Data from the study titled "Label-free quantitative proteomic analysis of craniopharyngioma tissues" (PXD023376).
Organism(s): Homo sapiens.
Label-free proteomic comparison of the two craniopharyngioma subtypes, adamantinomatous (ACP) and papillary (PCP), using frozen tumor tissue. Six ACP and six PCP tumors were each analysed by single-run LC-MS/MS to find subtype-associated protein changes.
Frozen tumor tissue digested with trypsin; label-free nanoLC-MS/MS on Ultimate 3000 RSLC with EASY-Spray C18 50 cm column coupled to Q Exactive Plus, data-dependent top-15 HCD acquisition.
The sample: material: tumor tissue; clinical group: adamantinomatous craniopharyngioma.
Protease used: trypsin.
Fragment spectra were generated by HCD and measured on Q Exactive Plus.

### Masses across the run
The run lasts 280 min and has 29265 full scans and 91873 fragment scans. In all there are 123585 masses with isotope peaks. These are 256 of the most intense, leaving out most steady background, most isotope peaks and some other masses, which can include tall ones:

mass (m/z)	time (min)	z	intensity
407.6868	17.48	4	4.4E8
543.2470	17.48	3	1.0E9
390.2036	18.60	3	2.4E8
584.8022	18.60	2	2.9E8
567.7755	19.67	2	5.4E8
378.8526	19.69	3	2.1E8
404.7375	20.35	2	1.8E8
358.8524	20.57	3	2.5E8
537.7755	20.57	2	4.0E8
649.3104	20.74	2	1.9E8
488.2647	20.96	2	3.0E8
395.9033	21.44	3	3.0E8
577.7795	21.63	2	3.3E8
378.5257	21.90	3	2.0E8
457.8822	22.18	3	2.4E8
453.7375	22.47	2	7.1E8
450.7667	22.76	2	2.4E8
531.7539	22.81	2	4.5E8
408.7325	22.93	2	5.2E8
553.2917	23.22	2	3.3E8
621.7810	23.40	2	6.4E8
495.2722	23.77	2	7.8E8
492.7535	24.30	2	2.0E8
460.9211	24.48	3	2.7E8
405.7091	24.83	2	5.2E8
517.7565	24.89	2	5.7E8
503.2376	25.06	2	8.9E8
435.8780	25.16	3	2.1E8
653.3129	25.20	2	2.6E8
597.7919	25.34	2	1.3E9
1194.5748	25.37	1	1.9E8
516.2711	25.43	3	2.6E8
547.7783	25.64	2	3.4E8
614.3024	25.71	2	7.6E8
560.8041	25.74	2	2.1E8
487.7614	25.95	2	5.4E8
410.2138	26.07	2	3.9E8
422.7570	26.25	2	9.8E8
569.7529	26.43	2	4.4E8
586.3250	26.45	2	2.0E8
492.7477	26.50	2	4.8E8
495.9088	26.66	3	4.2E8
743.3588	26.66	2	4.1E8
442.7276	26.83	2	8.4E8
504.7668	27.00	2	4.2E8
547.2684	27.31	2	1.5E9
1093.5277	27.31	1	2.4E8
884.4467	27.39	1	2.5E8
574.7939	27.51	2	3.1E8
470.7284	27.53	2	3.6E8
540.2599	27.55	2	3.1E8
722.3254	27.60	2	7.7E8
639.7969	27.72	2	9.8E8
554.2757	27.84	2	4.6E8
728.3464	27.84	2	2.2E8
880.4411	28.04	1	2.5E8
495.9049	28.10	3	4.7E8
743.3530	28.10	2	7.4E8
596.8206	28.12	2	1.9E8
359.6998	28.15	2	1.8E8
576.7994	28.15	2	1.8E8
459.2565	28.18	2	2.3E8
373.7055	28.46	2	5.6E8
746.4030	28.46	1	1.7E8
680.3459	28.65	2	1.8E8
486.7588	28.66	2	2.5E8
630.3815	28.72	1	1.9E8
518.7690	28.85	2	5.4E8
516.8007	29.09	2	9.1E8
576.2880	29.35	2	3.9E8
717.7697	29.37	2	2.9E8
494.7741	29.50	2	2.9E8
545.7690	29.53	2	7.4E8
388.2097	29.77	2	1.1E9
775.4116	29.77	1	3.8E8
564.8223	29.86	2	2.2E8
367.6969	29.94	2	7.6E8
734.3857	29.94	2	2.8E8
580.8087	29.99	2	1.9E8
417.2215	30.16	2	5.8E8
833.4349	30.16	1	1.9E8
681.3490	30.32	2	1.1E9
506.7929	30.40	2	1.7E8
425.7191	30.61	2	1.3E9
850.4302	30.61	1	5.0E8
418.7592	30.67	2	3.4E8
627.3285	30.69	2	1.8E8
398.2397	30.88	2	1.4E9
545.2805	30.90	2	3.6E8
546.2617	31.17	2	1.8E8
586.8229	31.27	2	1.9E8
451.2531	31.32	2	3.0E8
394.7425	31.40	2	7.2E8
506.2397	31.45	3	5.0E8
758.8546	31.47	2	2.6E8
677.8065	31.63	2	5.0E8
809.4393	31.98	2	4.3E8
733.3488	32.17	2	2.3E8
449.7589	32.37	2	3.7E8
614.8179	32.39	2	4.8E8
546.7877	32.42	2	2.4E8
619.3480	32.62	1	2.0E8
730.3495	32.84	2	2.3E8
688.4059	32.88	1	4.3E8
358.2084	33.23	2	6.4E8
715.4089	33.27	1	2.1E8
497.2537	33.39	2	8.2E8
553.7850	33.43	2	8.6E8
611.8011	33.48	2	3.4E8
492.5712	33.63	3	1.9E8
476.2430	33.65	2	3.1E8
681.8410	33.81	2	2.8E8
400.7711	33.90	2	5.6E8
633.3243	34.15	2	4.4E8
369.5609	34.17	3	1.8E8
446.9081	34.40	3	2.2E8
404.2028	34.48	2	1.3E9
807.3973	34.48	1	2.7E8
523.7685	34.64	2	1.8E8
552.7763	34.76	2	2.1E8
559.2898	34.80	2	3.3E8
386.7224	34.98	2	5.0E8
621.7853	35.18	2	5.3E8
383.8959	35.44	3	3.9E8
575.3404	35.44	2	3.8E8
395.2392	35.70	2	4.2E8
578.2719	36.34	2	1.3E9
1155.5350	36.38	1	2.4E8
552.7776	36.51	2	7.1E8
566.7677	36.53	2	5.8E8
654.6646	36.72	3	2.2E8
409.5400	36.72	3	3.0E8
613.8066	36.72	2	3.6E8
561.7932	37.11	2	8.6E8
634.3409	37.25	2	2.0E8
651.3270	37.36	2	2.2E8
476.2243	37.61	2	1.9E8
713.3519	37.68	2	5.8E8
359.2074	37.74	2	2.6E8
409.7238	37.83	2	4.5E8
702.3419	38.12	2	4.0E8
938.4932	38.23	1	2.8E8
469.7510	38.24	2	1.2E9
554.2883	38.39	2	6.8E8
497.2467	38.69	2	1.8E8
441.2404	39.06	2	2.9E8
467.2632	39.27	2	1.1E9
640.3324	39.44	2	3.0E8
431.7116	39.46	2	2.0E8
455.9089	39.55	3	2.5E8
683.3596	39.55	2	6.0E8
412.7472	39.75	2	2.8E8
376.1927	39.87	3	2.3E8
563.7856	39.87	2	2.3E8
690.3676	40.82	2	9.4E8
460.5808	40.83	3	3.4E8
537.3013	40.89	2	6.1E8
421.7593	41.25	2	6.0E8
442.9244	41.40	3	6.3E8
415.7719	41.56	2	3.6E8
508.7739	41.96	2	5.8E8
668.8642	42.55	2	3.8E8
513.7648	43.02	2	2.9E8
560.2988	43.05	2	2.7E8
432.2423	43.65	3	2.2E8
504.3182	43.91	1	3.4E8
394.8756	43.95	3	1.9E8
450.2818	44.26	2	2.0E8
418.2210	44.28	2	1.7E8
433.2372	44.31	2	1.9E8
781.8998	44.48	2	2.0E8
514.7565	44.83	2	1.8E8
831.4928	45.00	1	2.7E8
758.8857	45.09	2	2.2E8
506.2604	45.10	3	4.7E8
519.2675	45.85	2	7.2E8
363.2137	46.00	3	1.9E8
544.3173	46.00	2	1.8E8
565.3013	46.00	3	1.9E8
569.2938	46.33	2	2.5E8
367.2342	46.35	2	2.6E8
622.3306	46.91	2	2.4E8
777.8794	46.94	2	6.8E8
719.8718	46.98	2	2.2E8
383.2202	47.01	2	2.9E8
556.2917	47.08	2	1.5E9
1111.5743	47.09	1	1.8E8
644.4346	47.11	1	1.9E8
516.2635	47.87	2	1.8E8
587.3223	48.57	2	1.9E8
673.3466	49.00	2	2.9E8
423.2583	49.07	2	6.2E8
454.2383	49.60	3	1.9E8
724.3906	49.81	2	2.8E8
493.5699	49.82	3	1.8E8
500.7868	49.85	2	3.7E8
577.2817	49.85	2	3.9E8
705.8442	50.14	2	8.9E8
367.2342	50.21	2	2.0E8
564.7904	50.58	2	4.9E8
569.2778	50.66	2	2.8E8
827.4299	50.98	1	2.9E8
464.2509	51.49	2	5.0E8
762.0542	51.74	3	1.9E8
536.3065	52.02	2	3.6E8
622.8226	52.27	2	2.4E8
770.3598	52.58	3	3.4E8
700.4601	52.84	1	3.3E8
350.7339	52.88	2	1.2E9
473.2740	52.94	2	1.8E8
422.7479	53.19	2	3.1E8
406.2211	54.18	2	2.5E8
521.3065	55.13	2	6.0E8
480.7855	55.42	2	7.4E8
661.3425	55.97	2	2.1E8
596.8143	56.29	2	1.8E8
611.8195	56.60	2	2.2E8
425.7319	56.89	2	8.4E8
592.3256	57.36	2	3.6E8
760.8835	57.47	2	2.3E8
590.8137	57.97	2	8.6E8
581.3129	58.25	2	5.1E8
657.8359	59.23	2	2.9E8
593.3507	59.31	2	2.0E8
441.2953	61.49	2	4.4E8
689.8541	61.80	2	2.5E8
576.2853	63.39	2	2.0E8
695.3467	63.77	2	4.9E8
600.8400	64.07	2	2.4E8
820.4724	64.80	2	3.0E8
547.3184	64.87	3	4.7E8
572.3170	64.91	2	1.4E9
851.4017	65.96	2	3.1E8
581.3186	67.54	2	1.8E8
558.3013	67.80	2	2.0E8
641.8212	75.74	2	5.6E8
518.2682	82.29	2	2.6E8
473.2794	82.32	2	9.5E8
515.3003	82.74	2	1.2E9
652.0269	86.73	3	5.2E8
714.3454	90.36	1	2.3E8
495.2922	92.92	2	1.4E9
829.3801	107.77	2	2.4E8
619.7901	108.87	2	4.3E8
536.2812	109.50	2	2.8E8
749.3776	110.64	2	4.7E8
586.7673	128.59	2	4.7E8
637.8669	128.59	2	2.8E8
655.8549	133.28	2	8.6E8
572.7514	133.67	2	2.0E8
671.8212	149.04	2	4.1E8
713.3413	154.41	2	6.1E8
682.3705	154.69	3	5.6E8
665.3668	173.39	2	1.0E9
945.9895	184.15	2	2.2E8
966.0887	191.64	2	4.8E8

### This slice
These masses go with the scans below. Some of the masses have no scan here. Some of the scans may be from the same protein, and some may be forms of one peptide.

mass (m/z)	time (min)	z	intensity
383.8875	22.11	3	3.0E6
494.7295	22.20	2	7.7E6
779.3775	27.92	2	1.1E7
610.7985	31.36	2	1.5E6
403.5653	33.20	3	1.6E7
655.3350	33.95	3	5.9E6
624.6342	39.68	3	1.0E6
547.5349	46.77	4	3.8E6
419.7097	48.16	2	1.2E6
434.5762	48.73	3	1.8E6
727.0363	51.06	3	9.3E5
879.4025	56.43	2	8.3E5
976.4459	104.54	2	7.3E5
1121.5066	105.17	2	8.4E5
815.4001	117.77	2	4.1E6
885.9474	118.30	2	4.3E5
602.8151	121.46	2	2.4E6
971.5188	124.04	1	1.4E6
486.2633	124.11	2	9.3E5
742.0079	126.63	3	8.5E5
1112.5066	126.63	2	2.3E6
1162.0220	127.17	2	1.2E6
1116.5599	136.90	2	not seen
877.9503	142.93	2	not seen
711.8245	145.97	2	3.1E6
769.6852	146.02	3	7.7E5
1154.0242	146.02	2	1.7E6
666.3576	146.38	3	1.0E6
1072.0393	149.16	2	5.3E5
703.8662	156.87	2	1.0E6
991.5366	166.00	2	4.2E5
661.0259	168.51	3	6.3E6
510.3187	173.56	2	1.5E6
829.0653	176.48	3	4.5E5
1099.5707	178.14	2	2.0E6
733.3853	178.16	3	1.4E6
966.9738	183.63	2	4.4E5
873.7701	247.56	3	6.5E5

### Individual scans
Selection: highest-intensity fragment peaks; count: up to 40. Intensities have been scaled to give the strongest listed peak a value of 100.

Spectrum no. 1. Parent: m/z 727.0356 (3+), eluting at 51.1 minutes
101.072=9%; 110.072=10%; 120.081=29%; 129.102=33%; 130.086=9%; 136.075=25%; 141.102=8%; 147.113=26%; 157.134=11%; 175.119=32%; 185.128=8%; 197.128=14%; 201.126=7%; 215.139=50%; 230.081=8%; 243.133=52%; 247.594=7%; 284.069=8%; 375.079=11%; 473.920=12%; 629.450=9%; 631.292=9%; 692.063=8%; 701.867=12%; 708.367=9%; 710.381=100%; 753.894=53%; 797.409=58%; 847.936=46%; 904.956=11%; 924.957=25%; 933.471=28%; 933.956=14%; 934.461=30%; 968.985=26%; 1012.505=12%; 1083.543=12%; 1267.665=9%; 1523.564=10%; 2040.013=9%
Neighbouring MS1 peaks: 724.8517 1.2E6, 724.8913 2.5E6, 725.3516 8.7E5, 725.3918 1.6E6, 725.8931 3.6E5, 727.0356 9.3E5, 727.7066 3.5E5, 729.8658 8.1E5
Fragment matches: {"175.12": "y1", "710.38": "y13++", "753.89": "y14++", "797.41": "y15++", "847.94": "y16++", "904.96": "y17++", "933.47": "y18++", "968.99": "y19++", "243.13": "b2", "701.87": "y13-NH3++", "924.96": "y18-NH3++", "215.14": "a2", "157.13": "internal-LA-CO", "185.13": "internal-LA", "101.07": "imm Q"}
Best hit: ELAGNTSSPPLSPGRPSPMQR
Confidence: strong, 90%

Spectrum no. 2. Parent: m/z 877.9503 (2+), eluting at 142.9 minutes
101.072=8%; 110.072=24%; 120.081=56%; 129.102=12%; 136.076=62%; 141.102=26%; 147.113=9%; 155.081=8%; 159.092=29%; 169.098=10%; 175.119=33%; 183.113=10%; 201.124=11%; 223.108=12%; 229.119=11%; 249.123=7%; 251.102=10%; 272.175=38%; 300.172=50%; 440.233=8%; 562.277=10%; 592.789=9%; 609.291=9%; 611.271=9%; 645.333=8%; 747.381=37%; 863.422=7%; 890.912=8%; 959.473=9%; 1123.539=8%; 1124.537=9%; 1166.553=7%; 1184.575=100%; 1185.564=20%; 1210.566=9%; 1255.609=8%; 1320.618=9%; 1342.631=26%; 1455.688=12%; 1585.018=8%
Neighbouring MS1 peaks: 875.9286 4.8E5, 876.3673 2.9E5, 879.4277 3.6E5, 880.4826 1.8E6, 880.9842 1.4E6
Fragment matches: {"175.12": "y1", "747.38": "y7", "959.47": "y9", "1184.58": "y12", "592.79": "y12++", "1255.61": "y13", "1342.63": "y14", "300.17": "b2", "1166.55": "y12-H2O", "272.18": "a2", "141.10": "internal-AP-CO", "155.08": "internal-GP", "169.10": "internal-AP", "183.11": "internal-IS-H2O", "201.12": "internal-IS", "159.09": "imm W"}
Best hit: WLISAPAGPDGVTSPMR
Confidence: strong, 90%

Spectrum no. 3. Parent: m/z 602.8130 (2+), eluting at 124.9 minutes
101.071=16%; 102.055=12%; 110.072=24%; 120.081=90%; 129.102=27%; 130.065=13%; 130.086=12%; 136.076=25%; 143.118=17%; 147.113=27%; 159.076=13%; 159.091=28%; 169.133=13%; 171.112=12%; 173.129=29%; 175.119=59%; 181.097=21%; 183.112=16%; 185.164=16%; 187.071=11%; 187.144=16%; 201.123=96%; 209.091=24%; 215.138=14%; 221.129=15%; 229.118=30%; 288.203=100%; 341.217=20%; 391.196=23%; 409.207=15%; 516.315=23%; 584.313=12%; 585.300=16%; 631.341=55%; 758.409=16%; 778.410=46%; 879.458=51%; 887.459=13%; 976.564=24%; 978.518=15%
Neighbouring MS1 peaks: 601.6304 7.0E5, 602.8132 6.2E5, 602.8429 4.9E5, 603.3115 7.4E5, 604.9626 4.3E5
Fragment matches: {"175.12": "y1", "288.20": "y2", "516.32": "y4", "631.34": "y5", "778.41": "y6", "879.46": "y7", "978.52": "y8", "209.09": "b2-H2O", "409.21": "b4-H2O", "102.06": "a1", "173.13": "internal-VT-CO", "183.11": "internal-VT-H2O", "201.12": "internal-VT", "229.12": "internal-DL", "120.08": "imm F"}
Best hit: EPVTFDLDIR
Confidence: very strong, 99%

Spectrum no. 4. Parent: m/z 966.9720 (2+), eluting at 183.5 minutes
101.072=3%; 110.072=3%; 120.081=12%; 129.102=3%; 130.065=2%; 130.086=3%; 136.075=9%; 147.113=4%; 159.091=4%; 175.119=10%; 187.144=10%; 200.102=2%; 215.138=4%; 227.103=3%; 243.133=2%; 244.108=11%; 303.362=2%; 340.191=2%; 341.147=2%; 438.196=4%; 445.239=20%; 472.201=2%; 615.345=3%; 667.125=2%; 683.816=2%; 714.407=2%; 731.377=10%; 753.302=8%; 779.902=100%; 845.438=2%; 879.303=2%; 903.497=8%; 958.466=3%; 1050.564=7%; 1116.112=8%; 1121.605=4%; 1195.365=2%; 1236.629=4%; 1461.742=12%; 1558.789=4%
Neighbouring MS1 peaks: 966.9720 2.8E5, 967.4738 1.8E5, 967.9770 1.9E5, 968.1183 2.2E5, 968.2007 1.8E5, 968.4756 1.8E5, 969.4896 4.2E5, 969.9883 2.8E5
Fragment matches: {"175.12": "y1", "903.50": "y7", "1050.56": "y8", "1121.61": "y9", "1236.63": "y10", "1461.74": "y12", "731.38": "y12++", "1558.79": "y13", "779.90": "y13++", "845.44": "y14++", "244.11": "b2", "472.20": "b4", "958.47": "p-NH3++", "341.15": "internal-PQD", "438.20": "internal-PPQD", "101.07": "imm Q", "120.08": "imm F", "159.09": "imm W"}
Best hit: WGMPPQDAFTTQWLVR
Confidence: very strong, 99%

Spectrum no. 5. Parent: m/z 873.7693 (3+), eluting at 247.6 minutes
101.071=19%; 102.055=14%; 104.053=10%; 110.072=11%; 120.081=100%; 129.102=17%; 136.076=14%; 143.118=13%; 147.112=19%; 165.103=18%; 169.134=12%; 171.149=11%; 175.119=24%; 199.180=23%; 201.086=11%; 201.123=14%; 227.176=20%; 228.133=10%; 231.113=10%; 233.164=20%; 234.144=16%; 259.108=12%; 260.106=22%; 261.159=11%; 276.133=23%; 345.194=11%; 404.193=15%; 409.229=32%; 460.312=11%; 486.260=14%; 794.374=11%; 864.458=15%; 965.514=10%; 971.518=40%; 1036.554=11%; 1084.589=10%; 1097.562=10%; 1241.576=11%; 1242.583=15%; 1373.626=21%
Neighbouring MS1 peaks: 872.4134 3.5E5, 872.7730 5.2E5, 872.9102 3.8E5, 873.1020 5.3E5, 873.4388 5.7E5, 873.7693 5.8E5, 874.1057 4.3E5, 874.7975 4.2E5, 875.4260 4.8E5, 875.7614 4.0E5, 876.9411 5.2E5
Fragment matches: {"147.11": "y1", "234.14": "y2", "460.31": "y4", "1097.56": "y9", "276.13": "b2", "404.19": "b3", "129.10": "y1-H2O", "864.46": "y7-H2O", "965.51": "y8-H2O", "259.11": "b2-NH3", "101.07": "imm Q", "102.06": "imm E", "104.05": "imm M", "120.08": "imm F", "136.08": "imm Y"}
Best hit: FQQVSDPVAAEFSLNTQMYLLSK at M+3
Confidence: moderate, 75%
Lower-ranked matches: FQQVSDPVAAEFSLN[+0.9840]TQMYLLSK at M+2 - very weak, 10%
Deamidation and a 13C precursor both add about 1 Da.

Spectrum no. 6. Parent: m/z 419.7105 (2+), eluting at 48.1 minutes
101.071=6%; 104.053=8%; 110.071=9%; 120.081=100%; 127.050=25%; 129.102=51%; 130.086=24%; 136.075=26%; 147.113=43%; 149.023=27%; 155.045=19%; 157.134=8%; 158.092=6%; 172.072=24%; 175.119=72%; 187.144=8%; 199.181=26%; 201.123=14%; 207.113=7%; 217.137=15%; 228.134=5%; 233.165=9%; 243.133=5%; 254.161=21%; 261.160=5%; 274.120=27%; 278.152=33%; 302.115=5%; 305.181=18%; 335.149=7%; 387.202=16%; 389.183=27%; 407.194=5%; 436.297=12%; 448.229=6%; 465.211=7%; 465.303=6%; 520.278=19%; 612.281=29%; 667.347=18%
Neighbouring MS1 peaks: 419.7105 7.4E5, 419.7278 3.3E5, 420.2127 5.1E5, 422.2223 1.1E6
Fragment matches: {"147.11": "y1", "278.15": "y2", "407.19": "y3", "520.28": "y4", "667.35": "y5", "172.07": "b2", "129.10": "y1-H2O", "130.09": "y1-NH3", "389.18": "y3-H2O", "155.05": "b2-NH3", "302.12": "b3-NH3", "233.17": "internal-FL-CO", "243.13": "internal-LE", "261.16": "internal-FL", "104.05": "imm M", "120.08": "imm F"}
Best hit: GNFLEMK
Confidence: very strong, 99%

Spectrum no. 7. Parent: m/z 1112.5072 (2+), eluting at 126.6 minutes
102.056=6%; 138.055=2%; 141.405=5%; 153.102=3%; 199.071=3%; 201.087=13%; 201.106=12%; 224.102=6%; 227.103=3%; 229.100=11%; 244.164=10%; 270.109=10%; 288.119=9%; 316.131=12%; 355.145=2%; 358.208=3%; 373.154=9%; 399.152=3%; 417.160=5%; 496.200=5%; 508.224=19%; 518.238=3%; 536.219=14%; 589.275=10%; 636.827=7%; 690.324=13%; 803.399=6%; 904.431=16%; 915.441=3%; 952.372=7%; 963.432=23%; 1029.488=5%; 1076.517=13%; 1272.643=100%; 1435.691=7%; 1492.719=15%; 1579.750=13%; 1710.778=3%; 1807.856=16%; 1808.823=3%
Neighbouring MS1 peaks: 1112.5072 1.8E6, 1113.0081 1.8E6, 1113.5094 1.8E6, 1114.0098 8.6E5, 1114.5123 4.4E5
Fragment matches: {"244.16": "y2", "358.21": "y3", "518.24": "y4", "589.28": "y5", "690.32": "y6", "803.40": "y7", "963.43": "y8", "1076.52": "y9", "1272.64": "y11", "636.83": "y11++", "1435.69": "y12", "1492.72": "y13", "1579.75": "y14", "1710.78": "y15", "1807.86": "y16", "904.43": "y16++", "288.12": "b3", "417.16": "b4", "952.37": "b9", "199.07": "b2-H2O", "270.11": "b3-H2O", "399.15": "b4-H2O", "496.20": "b5-H2O", "102.06": "a1", "201.09": "internal-AE", "201.11": "internal-PM-CO", "227.10": "internal-EP", "229.10": "internal-PM", "316.13": "internal-PMS", "373.15": "internal-PMSG", "536.22": "internal-PMSGY"}
Best hit: ESAEPMSGYPVIC[+57.0215]ITAC[+57.0215]NPK
Confidence: very strong, 99%

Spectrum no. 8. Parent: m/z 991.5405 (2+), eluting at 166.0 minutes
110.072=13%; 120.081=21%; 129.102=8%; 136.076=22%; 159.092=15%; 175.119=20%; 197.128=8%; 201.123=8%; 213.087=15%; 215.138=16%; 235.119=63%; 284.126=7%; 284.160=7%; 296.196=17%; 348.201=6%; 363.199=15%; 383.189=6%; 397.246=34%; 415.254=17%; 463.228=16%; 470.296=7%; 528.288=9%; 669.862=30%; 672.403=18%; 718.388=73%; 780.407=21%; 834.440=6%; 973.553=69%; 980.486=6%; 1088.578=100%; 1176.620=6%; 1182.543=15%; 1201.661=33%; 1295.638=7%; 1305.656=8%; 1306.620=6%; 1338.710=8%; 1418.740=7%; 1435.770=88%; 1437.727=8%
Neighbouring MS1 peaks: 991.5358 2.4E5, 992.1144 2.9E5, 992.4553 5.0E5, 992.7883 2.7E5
Fragment matches: {"175.12": "y1", "363.20": "y3", "672.40": "y6", "973.55": "y9", "1088.58": "y10", "1201.66": "y11", "1338.71": "y12", "669.86": "y12++", "1435.77": "y13", "718.39": "y13++", "834.44": "y15++", "215.14": "b2", "415.25": "b4", "780.41": "b7", "1418.74": "y13-NH3", "197.13": "b2-H2O", "296.20": "b3-H2O", "397.25": "b4-H2O", "528.29": "b5-H2O", "201.12": "internal-TV", "235.12": "internal-PH", "348.20": "internal-PHI", "463.23": "internal-PHID", "110.07": "imm H"}
Best hit: LTVTMPHIDGMLPVISTR at M+1
Confidence: very strong, 99%

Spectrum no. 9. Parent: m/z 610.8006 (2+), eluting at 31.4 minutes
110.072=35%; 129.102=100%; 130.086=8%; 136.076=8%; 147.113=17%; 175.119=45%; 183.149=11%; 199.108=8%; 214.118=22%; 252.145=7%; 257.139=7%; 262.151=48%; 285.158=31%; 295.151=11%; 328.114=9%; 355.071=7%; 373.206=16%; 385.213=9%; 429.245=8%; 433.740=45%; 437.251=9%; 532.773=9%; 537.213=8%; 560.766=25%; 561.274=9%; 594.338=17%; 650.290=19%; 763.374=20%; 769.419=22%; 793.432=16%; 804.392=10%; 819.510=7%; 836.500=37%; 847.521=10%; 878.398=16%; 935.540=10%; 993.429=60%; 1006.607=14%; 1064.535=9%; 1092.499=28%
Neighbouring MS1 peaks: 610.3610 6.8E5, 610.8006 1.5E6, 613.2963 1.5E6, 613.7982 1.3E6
Fragment matches: {"175.12": "y1", "262.15": "y2", "537.21": "y4", "650.29": "y5", "763.37": "y6", "878.40": "y7", "993.43": "y8", "1092.50": "y9"}
Best hit: KVDDIIC[+57.0215]DSR
Confidence: very strong, 99%
Probable second peptide in the scan: VNAVPRPIPEK (2+), giving y1 147.11, b2 214.12, b3 285.16, y3 373.21, y7 836.50, y9 1006.61

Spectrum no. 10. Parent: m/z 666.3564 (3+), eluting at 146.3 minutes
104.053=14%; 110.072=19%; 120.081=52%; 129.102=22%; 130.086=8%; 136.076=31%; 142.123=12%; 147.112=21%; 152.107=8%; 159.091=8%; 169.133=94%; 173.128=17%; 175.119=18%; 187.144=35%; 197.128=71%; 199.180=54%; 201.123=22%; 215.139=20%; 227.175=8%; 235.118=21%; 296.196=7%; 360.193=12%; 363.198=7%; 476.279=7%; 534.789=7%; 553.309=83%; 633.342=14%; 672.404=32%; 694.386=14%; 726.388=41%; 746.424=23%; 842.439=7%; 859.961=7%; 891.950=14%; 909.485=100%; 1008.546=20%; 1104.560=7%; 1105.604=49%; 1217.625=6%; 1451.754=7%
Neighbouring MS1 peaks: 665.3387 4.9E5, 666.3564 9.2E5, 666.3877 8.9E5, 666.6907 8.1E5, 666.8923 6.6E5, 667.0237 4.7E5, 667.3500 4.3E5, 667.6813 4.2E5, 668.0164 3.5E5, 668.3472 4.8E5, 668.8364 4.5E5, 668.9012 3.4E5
Fragment matches: {"175.12": "y1", "363.20": "y3", "476.28": "y4", "672.40": "y6", "1104.56": "y10", "1451.75": "y13", "726.39": "y13++", "842.44": "y15++", "891.95": "y16++", "215.14": "b2", "694.39": "y13-CH4SO++", "859.96": "y16-CH4SO++", "197.13": "b2-H2O", "296.20": "b3-H2O", "187.14": "a2", "104.05": "imm M", "110.07": "imm H"}
Best hit: LTVTMPHIDGM[+15.9949]LPVISTR
Confidence: strong, 90%
Probable second peptide in the scan: LLPVYLNC[+57.0215]VLK (2+), giving y1 147.11, b2 227.18, y5 633.34, y6 746.42, y7 909.49, y8 1008.55, y9 1105.60

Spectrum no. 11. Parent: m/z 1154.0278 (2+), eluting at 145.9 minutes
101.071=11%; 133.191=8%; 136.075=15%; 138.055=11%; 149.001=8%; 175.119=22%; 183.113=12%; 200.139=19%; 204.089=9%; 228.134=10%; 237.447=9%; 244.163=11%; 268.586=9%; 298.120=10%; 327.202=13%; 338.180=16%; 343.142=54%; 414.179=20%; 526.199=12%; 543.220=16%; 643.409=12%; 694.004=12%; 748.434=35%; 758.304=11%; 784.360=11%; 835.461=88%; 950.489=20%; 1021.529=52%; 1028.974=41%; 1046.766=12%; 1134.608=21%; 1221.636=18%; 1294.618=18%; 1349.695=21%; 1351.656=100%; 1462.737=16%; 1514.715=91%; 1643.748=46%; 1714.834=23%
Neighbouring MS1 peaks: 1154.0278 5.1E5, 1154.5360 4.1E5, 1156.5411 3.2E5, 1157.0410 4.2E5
Fragment matches: {"175.12": "y1", "338.18": "y2", "748.43": "y6", "835.46": "y7", "950.49": "y8", "1021.53": "y9", "1134.61": "y10", "1294.62": "y11", "1351.66": "y12", "1514.72": "y13", "1643.75": "y14", "1714.83": "y15", "1028.97": "y18++", "343.14": "internal-PMN", "414.18": "internal-PMNA", "543.22": "internal-PMNAE", "136.08": "imm Y"}
Best hit: YSPMNAEYGC[+57.0215]LADSPSLLYR
Confidence: very strong, 99%
Probable second peptide in the scan: QVVSSSEQLQSYQAEIIELR (2+), giving b2 228.13, b3 327.20, y5 643.41, y10 1221.64, y11 1349.70

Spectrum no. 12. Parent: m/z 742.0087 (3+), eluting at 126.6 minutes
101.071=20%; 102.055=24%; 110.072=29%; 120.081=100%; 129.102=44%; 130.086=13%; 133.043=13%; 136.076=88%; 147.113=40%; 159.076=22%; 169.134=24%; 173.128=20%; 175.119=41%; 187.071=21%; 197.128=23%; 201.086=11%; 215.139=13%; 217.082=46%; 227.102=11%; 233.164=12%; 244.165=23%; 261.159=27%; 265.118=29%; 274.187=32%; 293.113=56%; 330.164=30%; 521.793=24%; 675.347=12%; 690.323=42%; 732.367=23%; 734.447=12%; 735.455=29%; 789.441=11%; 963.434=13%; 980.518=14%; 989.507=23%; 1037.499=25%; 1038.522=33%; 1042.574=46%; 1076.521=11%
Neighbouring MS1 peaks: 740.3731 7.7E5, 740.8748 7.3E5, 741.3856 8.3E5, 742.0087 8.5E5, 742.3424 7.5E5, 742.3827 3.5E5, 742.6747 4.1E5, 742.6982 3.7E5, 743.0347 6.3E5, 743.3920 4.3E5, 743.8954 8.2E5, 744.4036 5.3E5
Same neutral mass as scan 7, at another charge and at about the same time. Recurring here: that scan's y2, y6, y8 and y9.
Fragment matches: {"147.11": "y1", "244.17": "y2", "690.32": "y6", "963.43": "y8", "1076.52": "y9", "217.08": "b2", "129.10": "y1-H2O", "130.09": "y1-NH3", "102.06": "a1", "133.04": "imm C(cam)", "136.08": "imm Y"}
Best hit: ESAEPMSGYPVIC[+57.0215]ITAC[+57.0215]NPK
Confidence: strong, 90%

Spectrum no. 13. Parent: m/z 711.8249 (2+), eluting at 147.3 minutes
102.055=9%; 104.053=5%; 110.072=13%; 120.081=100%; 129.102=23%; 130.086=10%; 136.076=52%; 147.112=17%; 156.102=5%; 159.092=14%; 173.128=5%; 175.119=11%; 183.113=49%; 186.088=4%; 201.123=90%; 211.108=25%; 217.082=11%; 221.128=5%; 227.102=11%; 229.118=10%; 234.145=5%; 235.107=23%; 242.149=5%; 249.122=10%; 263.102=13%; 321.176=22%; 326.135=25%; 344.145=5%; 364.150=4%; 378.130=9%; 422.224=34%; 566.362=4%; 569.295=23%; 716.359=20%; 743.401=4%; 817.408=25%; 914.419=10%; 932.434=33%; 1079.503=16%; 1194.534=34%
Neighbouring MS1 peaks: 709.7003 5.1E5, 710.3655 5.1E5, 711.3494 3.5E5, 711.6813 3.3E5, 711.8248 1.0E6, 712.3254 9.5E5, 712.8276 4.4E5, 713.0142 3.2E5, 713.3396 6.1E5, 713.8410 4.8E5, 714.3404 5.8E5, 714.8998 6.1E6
Fragment matches: {"147.11": "y1", "234.15": "y2", "321.18": "y3", "422.22": "y4", "569.30": "y5", "716.36": "y6", "817.41": "y7", "932.43": "y8", "1079.50": "y9", "1194.53": "y10", "229.12": "b2", "344.15": "b3", "129.10": "y1-H2O", "130.09": "y1-NH3", "914.42": "y8-H2O", "211.11": "b2-H2O", "326.14": "b3-H2O", "102.06": "a1", "201.12": "a2", "217.08": "internal-DT", "221.13": "internal-TF-CO", "235.11": "internal-DF-CO", "249.12": "internal-TF", "263.10": "internal-DF", "364.15": "internal-FDT", "378.13": "internal-DFD", "120.08": "imm F"}
Best hit: EVDFDTFFTSSK
Confidence: very strong, 99%

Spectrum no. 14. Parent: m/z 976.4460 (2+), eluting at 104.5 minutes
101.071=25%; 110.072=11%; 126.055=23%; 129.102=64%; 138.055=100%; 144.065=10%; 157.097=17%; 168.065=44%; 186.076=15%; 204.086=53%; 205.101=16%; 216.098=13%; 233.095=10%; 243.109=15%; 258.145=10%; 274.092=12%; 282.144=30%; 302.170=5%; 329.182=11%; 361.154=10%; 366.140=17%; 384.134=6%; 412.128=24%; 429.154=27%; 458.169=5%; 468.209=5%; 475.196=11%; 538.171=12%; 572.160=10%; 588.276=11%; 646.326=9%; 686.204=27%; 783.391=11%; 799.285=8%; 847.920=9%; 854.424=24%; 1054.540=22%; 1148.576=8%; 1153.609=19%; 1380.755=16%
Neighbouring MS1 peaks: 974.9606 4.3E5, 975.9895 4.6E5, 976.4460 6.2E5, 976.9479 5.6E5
Fragment matches: {"646.33": "y5", "783.39": "y6", "854.42": "y7", "1054.54": "y9", "1153.61": "y10", "1380.76": "y13", "847.92": "y16++", "412.13": "b5", "572.16": "b6", "686.20": "b8", "799.29": "b9", "129.10": "y1-H2O", "258.15": "y2-NH3", "384.13": "a5", "429.15": "internal-PGC[+57.0215]GG", "101.07": "imm Q", "110.07": "imm H"}
Best hit: C[+39.9949]GGPGC[+57.0215]GGLVTVAHNAWQK
Confidence: moderate, 70%

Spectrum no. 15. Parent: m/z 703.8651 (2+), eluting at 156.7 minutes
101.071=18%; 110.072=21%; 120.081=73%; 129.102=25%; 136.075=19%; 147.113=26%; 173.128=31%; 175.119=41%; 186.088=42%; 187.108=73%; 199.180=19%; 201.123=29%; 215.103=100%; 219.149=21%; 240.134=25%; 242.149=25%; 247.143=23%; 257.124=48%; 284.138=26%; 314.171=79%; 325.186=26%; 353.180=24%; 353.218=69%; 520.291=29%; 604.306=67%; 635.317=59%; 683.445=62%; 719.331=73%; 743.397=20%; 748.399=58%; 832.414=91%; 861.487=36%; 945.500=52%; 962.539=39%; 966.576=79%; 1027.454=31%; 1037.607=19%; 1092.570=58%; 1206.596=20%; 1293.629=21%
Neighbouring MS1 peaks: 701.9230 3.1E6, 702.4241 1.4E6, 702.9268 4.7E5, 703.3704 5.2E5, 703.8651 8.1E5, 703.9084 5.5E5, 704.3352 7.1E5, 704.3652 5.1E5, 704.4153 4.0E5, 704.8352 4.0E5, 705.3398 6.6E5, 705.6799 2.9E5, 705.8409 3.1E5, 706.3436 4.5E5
Fragment matches: {"175.12": "y1", "520.29": "y4", "635.32": "y5", "748.40": "y6", "861.49": "y7", "962.54": "y8", "1206.60": "y10", "1293.63": "y11", "201.12": "b2", "945.50": "y8-NH3", "173.13": "a2"}
Best hit: LSDETLIDIMTR
Confidence: very strong, 99%

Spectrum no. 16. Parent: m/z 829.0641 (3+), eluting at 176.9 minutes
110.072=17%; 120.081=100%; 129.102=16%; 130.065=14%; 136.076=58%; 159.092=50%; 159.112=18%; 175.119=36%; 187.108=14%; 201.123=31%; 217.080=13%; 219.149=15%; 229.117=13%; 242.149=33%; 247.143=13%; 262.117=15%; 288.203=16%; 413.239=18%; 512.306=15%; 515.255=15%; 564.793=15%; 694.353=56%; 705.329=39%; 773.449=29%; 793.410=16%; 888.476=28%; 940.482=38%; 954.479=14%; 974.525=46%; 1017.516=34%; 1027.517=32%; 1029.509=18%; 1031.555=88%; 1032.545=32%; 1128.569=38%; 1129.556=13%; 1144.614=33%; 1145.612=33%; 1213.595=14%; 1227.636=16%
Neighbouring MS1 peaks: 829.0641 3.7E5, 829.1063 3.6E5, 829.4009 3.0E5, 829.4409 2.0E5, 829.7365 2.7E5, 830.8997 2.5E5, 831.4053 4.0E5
Fragment matches: {"175.12": "y1", "694.35": "y6", "793.41": "y7", "940.48": "y8", "1027.52": "y9", "1213.60": "y10", "954.48": "y16++", "217.08": "b2", "120.08": "imm F", "136.08": "imm Y", "159.09": "imm W"}
Best hit: SEPTYNQPVQQWSFVSDFAVR
Confidence: strong, 90%

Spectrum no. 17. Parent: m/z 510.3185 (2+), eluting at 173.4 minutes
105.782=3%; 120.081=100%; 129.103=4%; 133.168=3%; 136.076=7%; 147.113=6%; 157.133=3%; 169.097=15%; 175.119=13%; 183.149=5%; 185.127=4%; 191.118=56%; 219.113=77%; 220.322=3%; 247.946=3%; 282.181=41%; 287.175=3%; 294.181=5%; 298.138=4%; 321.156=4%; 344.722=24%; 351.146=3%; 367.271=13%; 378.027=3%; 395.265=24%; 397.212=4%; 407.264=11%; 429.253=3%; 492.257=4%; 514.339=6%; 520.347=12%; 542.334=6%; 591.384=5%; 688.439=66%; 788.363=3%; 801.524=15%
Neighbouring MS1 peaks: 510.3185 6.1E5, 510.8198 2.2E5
Fragment matches: {"147.11": "y1", "294.18": "y2", "407.26": "y3", "520.35": "y4", "591.38": "y5", "688.44": "y6", "344.72": "y6++", "801.52": "y7", "219.11": "b2", "429.25": "b4", "129.10": "y1-H2O", "191.12": "a2", "157.13": "internal-AL-CO", "169.10": "internal-PA", "185.13": "internal-AL", "282.18": "internal-ALP", "395.27": "internal-LPAL", "542.33": "internal-PALLF", "120.08": "imm F"}
Best hit: FALPALLFK
Confidence: very strong, 99%

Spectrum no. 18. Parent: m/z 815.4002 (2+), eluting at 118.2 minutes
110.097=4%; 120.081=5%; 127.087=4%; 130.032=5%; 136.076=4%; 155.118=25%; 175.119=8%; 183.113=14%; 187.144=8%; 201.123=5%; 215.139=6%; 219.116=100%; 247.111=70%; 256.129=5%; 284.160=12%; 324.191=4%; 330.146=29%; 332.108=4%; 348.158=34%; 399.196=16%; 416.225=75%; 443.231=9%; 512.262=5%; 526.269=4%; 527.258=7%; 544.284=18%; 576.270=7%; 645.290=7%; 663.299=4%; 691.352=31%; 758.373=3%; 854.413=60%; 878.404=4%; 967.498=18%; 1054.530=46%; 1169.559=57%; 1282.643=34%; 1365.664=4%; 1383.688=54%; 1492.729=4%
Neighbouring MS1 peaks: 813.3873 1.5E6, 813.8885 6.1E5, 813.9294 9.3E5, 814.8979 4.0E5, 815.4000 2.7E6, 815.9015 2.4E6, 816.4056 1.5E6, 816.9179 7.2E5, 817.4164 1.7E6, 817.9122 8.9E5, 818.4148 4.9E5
Fragment matches: {"175.12": "y1", "416.23": "y4", "544.28": "y5", "691.35": "y6", "854.41": "y7", "967.50": "y8", "1054.53": "y9", "1169.56": "y10", "1282.64": "y11", "1383.69": "y12", "247.11": "b2", "348.16": "b3", "576.27": "b5", "663.30": "b6", "399.20": "y4-NH3", "526.27": "y5-H2O", "527.26": "y5-NH3", "183.11": "b2-CH4SO", "284.16": "b3-CH4SO", "330.15": "b3-H2O", "443.23": "b4-H2O", "645.29": "b6-H2O", "758.37": "b7-H2O", "219.12": "a2", "187.14": "internal-TL-CO", "201.12": "internal-VT", "215.14": "internal-TL", "120.08": "imm F", "136.08": "imm Y"}
Best hit: M[+15.9949]VTLDSIYFQPGSR
Confidence: very strong, 99%

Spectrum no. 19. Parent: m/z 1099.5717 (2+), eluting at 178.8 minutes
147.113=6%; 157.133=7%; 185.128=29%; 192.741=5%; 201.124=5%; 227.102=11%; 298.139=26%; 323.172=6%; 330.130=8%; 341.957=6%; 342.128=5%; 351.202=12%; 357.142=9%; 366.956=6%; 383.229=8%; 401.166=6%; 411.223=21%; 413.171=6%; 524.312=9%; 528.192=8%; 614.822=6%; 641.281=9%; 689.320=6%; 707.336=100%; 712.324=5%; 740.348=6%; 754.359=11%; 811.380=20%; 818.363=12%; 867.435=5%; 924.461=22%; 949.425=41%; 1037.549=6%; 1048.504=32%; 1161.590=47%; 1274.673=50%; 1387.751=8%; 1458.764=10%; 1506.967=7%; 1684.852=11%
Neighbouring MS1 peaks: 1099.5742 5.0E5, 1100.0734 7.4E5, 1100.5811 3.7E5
Fragment matches: {"147.11": "y1", "351.20": "y3", "707.34": "y7", "949.43": "y9", "1048.50": "y10", "1161.59": "y11", "1274.67": "y12", "1387.75": "y13", "185.13": "b2", "740.35": "b7", "811.38": "b8", "924.46": "b9", "1037.55": "b10", "689.32": "y7-H2O", "818.36": "y8-NH3", "157.13": "a2", "227.10": "internal-PE", "298.14": "internal-PEA", "330.13": "internal-VDD", "342.13": "internal-DPE", "357.14": "internal-PGSD", "401.17": "internal-AVDD", "411.22": "internal-PEAI"}
Best hit: LAVDDPEAILLVNQPGSDGFK
Confidence: very strong, 99%

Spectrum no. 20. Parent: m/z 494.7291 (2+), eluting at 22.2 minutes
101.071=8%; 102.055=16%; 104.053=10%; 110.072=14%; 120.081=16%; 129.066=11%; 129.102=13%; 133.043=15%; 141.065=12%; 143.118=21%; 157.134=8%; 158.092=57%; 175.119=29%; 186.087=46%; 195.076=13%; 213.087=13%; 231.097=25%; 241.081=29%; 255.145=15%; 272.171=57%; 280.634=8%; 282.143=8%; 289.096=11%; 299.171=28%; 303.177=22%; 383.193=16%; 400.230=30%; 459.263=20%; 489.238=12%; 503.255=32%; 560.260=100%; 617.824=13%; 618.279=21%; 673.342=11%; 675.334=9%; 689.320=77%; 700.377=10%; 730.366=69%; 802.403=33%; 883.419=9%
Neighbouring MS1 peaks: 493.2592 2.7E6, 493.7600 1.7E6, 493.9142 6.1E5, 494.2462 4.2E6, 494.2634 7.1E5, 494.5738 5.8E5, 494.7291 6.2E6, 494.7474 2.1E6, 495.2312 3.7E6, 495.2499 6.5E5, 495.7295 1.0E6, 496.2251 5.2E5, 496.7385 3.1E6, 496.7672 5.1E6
Fragment matches: {"175.12": "y1", "272.17": "y2", "400.23": "y3", "560.26": "y4", "280.63": "y4++", "673.34": "y5", "730.37": "y6", "158.09": "y1-NH3", "255.15": "y2-NH3", "241.08": "b2-H2O", "102.06": "a1", "231.10": "a2", "289.10": "internal-C[+57.0215]Q", "101.07": "imm Q", "133.04": "imm C(cam)"}
Best hit: EEGLC[+57.0215]QPR
Confidence: very strong, 99%

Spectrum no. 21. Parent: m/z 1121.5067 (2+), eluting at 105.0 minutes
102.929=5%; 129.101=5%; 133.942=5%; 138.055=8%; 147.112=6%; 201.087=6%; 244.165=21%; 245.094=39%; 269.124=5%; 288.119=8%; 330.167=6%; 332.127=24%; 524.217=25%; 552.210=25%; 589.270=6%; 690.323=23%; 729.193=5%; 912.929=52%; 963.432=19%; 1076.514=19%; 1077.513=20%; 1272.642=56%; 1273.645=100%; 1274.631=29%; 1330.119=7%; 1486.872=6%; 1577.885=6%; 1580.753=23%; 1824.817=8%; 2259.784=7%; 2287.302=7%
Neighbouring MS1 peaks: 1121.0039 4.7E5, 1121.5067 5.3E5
Fragment matches: {"147.11": "y1", "244.17": "y2", "589.27": "y5", "690.32": "y6", "963.43": "y8", "1076.51": "y9", "1272.64": "y11", "288.12": "b3", "129.10": "y1-H2O", "332.13": "internal-PM[+15.9949]S", "552.21": "internal-PM[+15.9949]SGY", "1077.51": "y9 iso1", "1273.65": "y11 iso1"}
Best hit: ESAEPM[+15.9949]SGYPVIC[+57.0215]ITAC[+57.0215]NPK at M+2
Confidence: moderate, 70%
Lower-ranked matches: ESAEP[+15.9949]MSGYPVIC[+57.0215]ITAC[+57.0215]NPK at M+2 - very weak, 20%
The doubt is over which residue is modified.

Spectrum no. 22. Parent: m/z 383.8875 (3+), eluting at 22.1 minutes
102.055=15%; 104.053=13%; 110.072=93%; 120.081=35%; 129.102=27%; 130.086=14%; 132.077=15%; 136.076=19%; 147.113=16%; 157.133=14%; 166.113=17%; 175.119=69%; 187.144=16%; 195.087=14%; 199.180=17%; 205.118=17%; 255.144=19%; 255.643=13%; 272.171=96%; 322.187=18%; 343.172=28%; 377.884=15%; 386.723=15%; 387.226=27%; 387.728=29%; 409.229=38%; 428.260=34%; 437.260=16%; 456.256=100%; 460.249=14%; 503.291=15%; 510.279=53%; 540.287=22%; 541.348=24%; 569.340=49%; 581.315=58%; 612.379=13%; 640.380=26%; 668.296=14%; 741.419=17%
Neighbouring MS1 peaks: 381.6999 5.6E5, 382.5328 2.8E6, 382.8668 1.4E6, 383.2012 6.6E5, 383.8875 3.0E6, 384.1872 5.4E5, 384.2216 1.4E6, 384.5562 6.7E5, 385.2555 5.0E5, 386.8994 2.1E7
Fragment matches: {"175.12": "y1", "272.17": "y2", "409.23": "y3", "205.12": "y3++", "510.28": "y4", "255.64": "y4++", "581.32": "y5", "343.17": "b3", "456.26": "b4", "569.34": "b5", "640.38": "b6", "741.42": "b7", "255.14": "y2-NH3", "428.26": "a4", "541.35": "a5", "612.38": "a6", "377.88": "p-H2O+++", "102.06": "imm E", "110.07": "imm H"}
Best hit: REGLLATHPR
Confidence: very strong, 99%

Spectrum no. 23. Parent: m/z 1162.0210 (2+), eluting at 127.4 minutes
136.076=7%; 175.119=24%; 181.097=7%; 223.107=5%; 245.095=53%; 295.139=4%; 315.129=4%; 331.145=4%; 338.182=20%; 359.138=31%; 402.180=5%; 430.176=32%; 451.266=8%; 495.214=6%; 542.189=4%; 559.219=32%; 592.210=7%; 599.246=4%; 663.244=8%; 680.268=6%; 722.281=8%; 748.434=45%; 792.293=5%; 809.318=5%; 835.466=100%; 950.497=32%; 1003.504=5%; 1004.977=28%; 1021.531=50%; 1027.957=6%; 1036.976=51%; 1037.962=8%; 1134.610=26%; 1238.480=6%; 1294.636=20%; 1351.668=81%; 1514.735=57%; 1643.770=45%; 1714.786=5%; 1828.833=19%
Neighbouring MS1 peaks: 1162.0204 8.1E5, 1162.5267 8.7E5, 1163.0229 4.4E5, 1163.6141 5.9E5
Compared with scan 11, this peptide measures about 15.99 Da heavier. The peaks in common include scan 11's y7, y8, y9, y10, y11, y12, y13 and y14. Shifted by that mass, divided by the ion's charge: that scan's y18++ to 1036.98.
Fragment matches: {"175.12": "y1", "338.18": "y2", "451.27": "y3", "748.43": "y6", "835.47": "y7", "950.50": "y8", "1021.53": "y9", "1134.61": "y10", "1294.64": "y11", "1351.67": "y12", "1514.74": "y13", "1643.77": "y14", "1714.79": "y15", "1828.83": "y16", "1036.98": "y18++", "680.27": "b6", "809.32": "b7", "1003.50": "y9-H2O", "1004.98": "y18-CH4SO++", "1027.96": "y18-H2O++", "592.21": "b5-NH3", "663.24": "b6-NH3", "792.29": "b7-NH3", "223.11": "a2", "245.10": "internal-PM[+15.9949]", "315.13": "internal-NAE", "331.15": "internal-GC[+57.0215]L", "359.14": "internal-PM[+15.9949]N", "402.18": "internal-GC[+57.0215]LA", "430.18": "internal-PM[+15.9949]NA", "559.22": "internal-PM[+15.9949]NAE", "722.28": "internal-PM[+15.9949]NAEY", "136.08": "imm Y"}
Best hit: YSPM[+15.9949]NAEYGC[+57.0215]LADSPSLLYR
Confidence: very strong, 99%

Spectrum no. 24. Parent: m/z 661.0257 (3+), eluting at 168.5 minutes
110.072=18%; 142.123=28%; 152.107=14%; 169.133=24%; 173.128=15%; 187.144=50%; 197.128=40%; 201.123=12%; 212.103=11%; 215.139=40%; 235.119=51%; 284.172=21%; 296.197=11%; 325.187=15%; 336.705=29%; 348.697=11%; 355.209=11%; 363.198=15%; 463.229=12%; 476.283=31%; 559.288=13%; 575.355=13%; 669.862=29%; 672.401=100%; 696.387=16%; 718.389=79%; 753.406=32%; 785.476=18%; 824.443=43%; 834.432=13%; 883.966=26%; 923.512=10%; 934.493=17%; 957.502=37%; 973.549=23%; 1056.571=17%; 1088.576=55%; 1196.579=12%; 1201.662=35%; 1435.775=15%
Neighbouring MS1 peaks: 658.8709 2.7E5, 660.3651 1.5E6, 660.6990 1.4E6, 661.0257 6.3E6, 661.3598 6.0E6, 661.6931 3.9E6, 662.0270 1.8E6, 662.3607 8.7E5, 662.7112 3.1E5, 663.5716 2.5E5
Compared with scan 10, the neutral mass is about 15.99 Da lighter. Recurring here: that scan's b2, y3, y4 and y6. Shifted by that mass, divided by the ion's charge: that scan's y10 to 1088.58, y13 to 1435.78, y13++ to 718.39, y15++ to 834.43, y16++ to 883.97.
Fragment matches: {"363.20": "y3", "476.28": "y4", "575.36": "y5", "672.40": "y6", "336.71": "y6++", "973.55": "y9", "1088.58": "y10", "1201.66": "y11", "669.86": "y12++", "1435.78": "y13", "718.39": "y13++", "834.43": "y15++", "883.97": "y16++", "934.49": "y17++", "215.14": "b2", "1196.58": "b11", "197.13": "b2-H2O", "296.20": "b3-H2O", "187.14": "a2", "173.13": "internal-TV-CO", "201.12": "internal-TV", "235.12": "internal-PH", "463.23": "internal-PHID", "110.07": "imm H"}
Best hit: LTVTMPHIDGMLPVISTR
Confidence: very strong, 99%

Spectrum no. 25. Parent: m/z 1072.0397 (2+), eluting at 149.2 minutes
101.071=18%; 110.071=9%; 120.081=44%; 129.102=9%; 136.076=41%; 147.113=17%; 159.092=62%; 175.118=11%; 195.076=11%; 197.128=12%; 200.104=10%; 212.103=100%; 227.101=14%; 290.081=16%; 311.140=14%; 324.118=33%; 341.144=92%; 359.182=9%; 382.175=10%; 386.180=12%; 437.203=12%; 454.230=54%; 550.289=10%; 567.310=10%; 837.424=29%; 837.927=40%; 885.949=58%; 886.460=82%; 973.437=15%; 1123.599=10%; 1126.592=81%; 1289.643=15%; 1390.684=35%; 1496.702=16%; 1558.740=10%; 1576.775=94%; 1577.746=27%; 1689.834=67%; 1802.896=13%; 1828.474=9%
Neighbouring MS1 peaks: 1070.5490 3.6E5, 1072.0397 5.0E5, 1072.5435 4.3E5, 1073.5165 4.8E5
Fragment matches: {"175.12": "y1", "1126.59": "y9", "1289.64": "y10", "1390.68": "y11", "1576.78": "y13", "1689.83": "y14", "212.10": "b2", "341.14": "b3", "454.23": "b4", "567.31": "b5", "1558.74": "y13-H2O", "195.08": "b2-NH3", "324.12": "b3-NH3", "437.20": "b4-NH3", "550.29": "b5-NH3", "227.10": "internal-PE", "101.07": "imm Q", "136.08": "imm Y"}
Best hit: NPEIIGETYPYQYSLSIR
Confidence: strong, 90%

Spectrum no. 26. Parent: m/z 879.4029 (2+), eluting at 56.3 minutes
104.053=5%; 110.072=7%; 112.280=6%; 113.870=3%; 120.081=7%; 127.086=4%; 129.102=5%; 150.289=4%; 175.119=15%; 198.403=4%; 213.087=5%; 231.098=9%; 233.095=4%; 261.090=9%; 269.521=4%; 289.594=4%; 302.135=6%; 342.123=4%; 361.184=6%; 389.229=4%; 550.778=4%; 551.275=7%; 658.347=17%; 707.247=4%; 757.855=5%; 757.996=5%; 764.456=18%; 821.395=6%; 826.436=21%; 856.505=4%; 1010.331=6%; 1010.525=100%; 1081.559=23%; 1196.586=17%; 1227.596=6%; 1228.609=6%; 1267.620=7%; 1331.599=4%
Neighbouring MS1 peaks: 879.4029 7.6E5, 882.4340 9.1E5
Fragment matches: {"175.12": "y1", "361.18": "y3", "658.35": "y6", "826.44": "y8", "1010.53": "y10", "1081.56": "y11", "1196.59": "y12", "1267.62": "y13", "261.09": "b2", "233.10": "a2", "213.09": "internal-ET-H2O", "231.10": "internal-ET", "302.14": "internal-TEA", "104.05": "imm M"}
Best hit: METEADAPSPAPSLGER
Confidence: very strong, 99%

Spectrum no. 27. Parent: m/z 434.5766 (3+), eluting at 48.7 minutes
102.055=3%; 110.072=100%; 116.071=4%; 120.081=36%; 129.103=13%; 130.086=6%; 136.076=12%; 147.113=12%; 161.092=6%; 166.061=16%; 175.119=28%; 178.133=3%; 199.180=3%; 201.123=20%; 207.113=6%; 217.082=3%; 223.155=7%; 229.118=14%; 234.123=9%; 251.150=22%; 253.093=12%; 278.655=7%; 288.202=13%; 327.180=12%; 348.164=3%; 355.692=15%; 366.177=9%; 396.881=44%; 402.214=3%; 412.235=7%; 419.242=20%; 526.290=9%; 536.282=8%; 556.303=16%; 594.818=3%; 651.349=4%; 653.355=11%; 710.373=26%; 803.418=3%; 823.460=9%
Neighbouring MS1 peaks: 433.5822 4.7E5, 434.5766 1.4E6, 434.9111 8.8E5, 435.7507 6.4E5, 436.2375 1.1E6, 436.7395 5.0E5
Fragment matches: {"175.12": "y1", "288.20": "y2", "419.24": "y3", "556.30": "y4", "278.66": "y4++", "653.36": "y5", "327.18": "y5++", "710.37": "y6", "355.69": "y6++", "823.46": "y7", "412.24": "y7++", "526.29": "y9++", "594.82": "y10++", "396.88": "y10+++", "251.15": "b2", "366.18": "b3", "402.21": "y3-NH3", "348.16": "b3-H2O", "223.16": "a2", "201.12": "internal-DL-CO", "229.12": "internal-DL", "253.09": "internal-HD", "110.07": "imm H"}
Best hit: LHDLLGPHMLR
Confidence: very strong, 99%

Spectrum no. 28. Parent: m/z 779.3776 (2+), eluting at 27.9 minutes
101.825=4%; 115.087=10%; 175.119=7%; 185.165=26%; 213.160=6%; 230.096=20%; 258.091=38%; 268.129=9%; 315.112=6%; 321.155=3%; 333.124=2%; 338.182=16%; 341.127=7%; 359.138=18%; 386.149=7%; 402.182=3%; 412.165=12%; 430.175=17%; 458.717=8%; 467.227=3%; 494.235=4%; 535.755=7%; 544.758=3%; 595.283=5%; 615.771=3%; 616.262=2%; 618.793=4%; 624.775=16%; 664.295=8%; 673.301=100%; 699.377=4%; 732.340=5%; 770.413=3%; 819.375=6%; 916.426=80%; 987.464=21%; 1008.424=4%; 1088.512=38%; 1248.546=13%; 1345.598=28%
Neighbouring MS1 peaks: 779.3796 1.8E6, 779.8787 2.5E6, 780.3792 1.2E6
Fragment matches: {"175.12": "y1", "338.18": "y2", "467.23": "y3", "595.28": "y4", "732.34": "y5", "819.38": "y6", "916.43": "y7", "458.72": "y7++", "987.46": "y8", "494.24": "y8++", "1088.51": "y9", "544.76": "y9++", "1248.55": "y10", "624.78": "y10++", "1345.60": "y11", "673.30": "y11++", "213.16": "b2", "321.16": "y2-NH3", "535.76": "y9-H2O++", "615.77": "y10-H2O++", "616.26": "y10-NH3++", "664.30": "y11-H2O++", "185.17": "a2", "230.10": "internal-PC[+57.0215]-CO", "258.09": "internal-PC[+57.0215]", "315.11": "internal-C[+57.0215]TA-H2O", "333.12": "internal-C[+57.0215]TA", "341.13": "internal-PC[+57.0215]T-H2O", "359.14": "internal-PC[+57.0215]T", "430.18": "internal-PC[+57.0215]TA"}
Best hit: LVPC[+57.0215]TAPSHQEYR
Confidence: very strong, 99%

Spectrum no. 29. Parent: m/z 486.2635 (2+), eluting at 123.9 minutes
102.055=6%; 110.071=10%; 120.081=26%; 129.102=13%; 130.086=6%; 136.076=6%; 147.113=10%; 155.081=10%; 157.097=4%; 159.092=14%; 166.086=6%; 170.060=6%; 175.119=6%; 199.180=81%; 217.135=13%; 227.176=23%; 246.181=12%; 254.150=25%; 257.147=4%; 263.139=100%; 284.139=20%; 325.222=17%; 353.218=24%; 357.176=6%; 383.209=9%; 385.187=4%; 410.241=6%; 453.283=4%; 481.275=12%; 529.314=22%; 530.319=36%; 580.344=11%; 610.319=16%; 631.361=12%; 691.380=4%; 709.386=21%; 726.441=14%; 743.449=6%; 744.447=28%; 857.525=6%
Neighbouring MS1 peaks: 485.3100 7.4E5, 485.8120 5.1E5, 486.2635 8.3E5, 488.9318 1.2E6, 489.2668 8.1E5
Fragment matches: {"166.09": "y1", "263.14": "y2", "254.15": "b3", "353.22": "b4", "580.34": "b7", "709.39": "b8", "691.38": "b8-H2O", "325.22": "a4", "357.18": "internal-VGAE", "410.24": "internal-PGVVG", "481.28": "internal-PGVVGA", "102.06": "imm E", "120.08": "imm F"}
Best hit: VPGVVGAEPF
Confidence: very strong, 99%

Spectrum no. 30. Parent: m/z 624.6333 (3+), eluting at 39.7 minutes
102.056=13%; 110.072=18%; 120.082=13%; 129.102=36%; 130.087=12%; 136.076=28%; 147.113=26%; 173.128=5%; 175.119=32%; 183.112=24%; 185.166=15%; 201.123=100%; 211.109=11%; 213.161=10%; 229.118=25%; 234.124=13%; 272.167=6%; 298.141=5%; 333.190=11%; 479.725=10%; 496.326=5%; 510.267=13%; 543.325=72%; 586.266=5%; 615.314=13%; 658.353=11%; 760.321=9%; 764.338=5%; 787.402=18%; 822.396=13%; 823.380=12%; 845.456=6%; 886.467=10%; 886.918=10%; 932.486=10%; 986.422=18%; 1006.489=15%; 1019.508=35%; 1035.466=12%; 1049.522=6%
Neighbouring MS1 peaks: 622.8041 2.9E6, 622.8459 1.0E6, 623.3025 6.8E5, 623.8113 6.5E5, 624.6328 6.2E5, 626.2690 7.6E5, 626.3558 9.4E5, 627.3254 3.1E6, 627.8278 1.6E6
Fragment matches: {"175.12": "y1", "333.19": "y3", "543.33": "y5", "272.17": "y5++", "658.35": "y6", "787.40": "y7", "886.47": "y8", "1049.52": "y9", "822.40": "y15++", "886.92": "y16++", "229.12": "b2", "823.38": "b8", "986.42": "b9", "211.11": "b2-H2O", "201.12": "a2", "102.06": "imm E", "110.07": "imm H", "136.08": "imm Y"}
Best hit: VEGNSHAQYVEDPITGR
Confidence: very strong, 99%

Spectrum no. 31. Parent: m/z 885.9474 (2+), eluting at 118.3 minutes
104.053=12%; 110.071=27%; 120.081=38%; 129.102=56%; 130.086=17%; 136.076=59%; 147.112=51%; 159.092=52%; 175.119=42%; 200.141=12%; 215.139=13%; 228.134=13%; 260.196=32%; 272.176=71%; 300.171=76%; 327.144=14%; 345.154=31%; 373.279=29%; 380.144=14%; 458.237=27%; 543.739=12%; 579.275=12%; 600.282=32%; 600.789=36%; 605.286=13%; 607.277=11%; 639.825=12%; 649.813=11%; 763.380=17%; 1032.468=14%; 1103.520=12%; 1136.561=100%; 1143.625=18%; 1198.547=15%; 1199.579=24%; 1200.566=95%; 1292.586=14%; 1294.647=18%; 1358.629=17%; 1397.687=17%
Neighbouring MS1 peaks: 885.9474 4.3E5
Relative to scan 2, this peptide measures about 15.99 Da heavier. Shared peaks include that scan's b2 and y1. Moved by the same mass, divided by the ion's charge: scan 2's y7 to 763.38, y12 to 1200.57, y12++ to 600.79, y14 to 1358.63.
Fragment matches: {"175.12": "y1", "607.28": "y5", "763.38": "y7", "1032.47": "y10", "1103.52": "y11", "1200.57": "y12", "600.79": "y12++", "1358.63": "y14", "300.17": "b2", "543.74": "y11-NH3++", "1294.65": "y14-CH4SO", "272.18": "a2", "104.05": "imm M", "159.09": "imm W"}
Best hit: WLISAPAGPDGVTSPM[+15.9949]R
Confidence: very strong, 99%

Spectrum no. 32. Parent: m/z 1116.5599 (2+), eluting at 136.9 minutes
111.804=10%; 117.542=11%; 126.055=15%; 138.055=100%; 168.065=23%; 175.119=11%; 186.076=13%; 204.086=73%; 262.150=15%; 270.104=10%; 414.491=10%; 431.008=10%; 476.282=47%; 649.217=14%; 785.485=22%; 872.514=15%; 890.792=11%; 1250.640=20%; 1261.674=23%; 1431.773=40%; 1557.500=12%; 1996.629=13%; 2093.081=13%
Fragment matches: {"175.12": "y1", "262.15": "y2", "476.28": "y4", "785.49": "y7", "872.51": "y8", "1261.67": "y11", "1431.77": "y13"}
Best hit: AVNTNGDEGLELM[+15.9949]SPIVTISR
Confidence: strong, 90%

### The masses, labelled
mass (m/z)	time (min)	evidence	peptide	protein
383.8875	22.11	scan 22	REGLLATHPR	MAP1S
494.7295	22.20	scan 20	EEGLC[+57.0215]QPR	FREM2
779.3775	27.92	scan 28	LVPC[+57.0215]TAPSHQEYR	FREM2
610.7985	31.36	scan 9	KVDDIIC[+57.0215]DSR	LAMB1
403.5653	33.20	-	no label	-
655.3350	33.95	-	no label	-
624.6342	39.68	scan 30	VEGNSHAQYVEDPITGR	TP63
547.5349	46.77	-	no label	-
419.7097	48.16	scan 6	GNFLEMK	CHD3
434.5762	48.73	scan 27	LHDLLGPHMLR	CHD3 (or a close relative)
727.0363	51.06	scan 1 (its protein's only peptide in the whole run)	ELAGNTSSPPLSPGRPSPMQR	BCL11A (rests on one peptide)
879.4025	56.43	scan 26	METEADAPSPAPSLGER	CHD3
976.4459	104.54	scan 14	C[+39.9949]GGPGC[+57.0215]GGLVTVAHNAWQK (uncertain)	LAMB1, if the peptide is right
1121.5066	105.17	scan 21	ESAEPM[+15.9949]SGYPVIC[+57.0215]ITAC[+57.0215]NPK at M+2 (site uncertain)	FREM2
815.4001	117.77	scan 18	M[+15.9949]VTLDSIYFQPGSR	FREM2
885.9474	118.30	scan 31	WLISAPAGPDGVTSPM[+15.9949]R	FREM2
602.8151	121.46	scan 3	EPVTFDLDIR	FREM2
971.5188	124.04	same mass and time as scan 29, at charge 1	VPGVVGAEPF	FREM2
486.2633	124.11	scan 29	VPGVVGAEPF	FREM2
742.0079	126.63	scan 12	ESAEPMSGYPVIC[+57.0215]ITAC[+57.0215]NPK	FREM2
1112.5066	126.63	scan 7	ESAEPMSGYPVIC[+57.0215]ITAC[+57.0215]NPK	FREM2
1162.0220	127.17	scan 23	YSPM[+15.9949]NAEYGC[+57.0215]LADSPSLLYR	FREM2
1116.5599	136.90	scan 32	AVNTNGDEGLELM[+15.9949]SPIVTISR	FREM2
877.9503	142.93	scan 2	WLISAPAGPDGVTSPMR	FREM2
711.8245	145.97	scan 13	EVDFDTFFTSSK	FREM2
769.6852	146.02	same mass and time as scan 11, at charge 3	YSPMNAEYGC[+57.0215]LADSPSLLYR	FREM2
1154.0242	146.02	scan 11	YSPMNAEYGC[+57.0215]LADSPSLLYR	FREM2
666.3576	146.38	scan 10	LTVTMPHIDGM[+15.9949]LPVISTR	FREM2
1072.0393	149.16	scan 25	NPEIIGETYPYQYSLSIR	FREM2
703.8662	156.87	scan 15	LSDETLIDIMTR	HK1
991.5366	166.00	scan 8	LTVTMPHIDGMLPVISTR at M+1	FREM2
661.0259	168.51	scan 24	LTVTMPHIDGMLPVISTR	FREM2
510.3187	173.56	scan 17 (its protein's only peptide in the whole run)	FALPALLFK	GPR155 (rests on one peptide)
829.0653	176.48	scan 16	SEPTYNQPVQQWSFVSDFAVR	FREM2
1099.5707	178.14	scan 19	LAVDDPEAILLVNQPGSDGFK	FREM2
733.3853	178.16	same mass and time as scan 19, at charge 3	LAVDDPEAILLVNQPGSDGFK	FREM2
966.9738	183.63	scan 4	WGMPPQDAFTTQWLVR	CHD3
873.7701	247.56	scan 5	FQQVSDPVAAEFSLNTQMYLLSK at M+3 (uncertain)	FREM2

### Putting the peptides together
- Scans 2, 3, 5, 7, 8, 10, 11, 12, 13, 16, 18, 19, 20, 21, 23, 24, 25, 28, 29, 31 and 32: 15 peptides of FRAS1-related extracellular matrix protein 2 (FREM2, Q5SZK8). These scans cover residues 2391-2410, 2435-2477, 2484-2522, 2542-2559, 2602-2619, 2785-2805, 2815-2827, 2836-2868, 2930-2949 and 2974-2994 of its 3169 residues.
- Scans 4, 6, 26 and 27: 4 peptides of Chromodomain-helicase-DNA-binding protein 3 (CHD3, Q12873). These scans cover residues 956-966, 1427-1442, 1593-1609 and 1783-1789 of its 2000 residues. 1 of the peptides could also come from a close relative.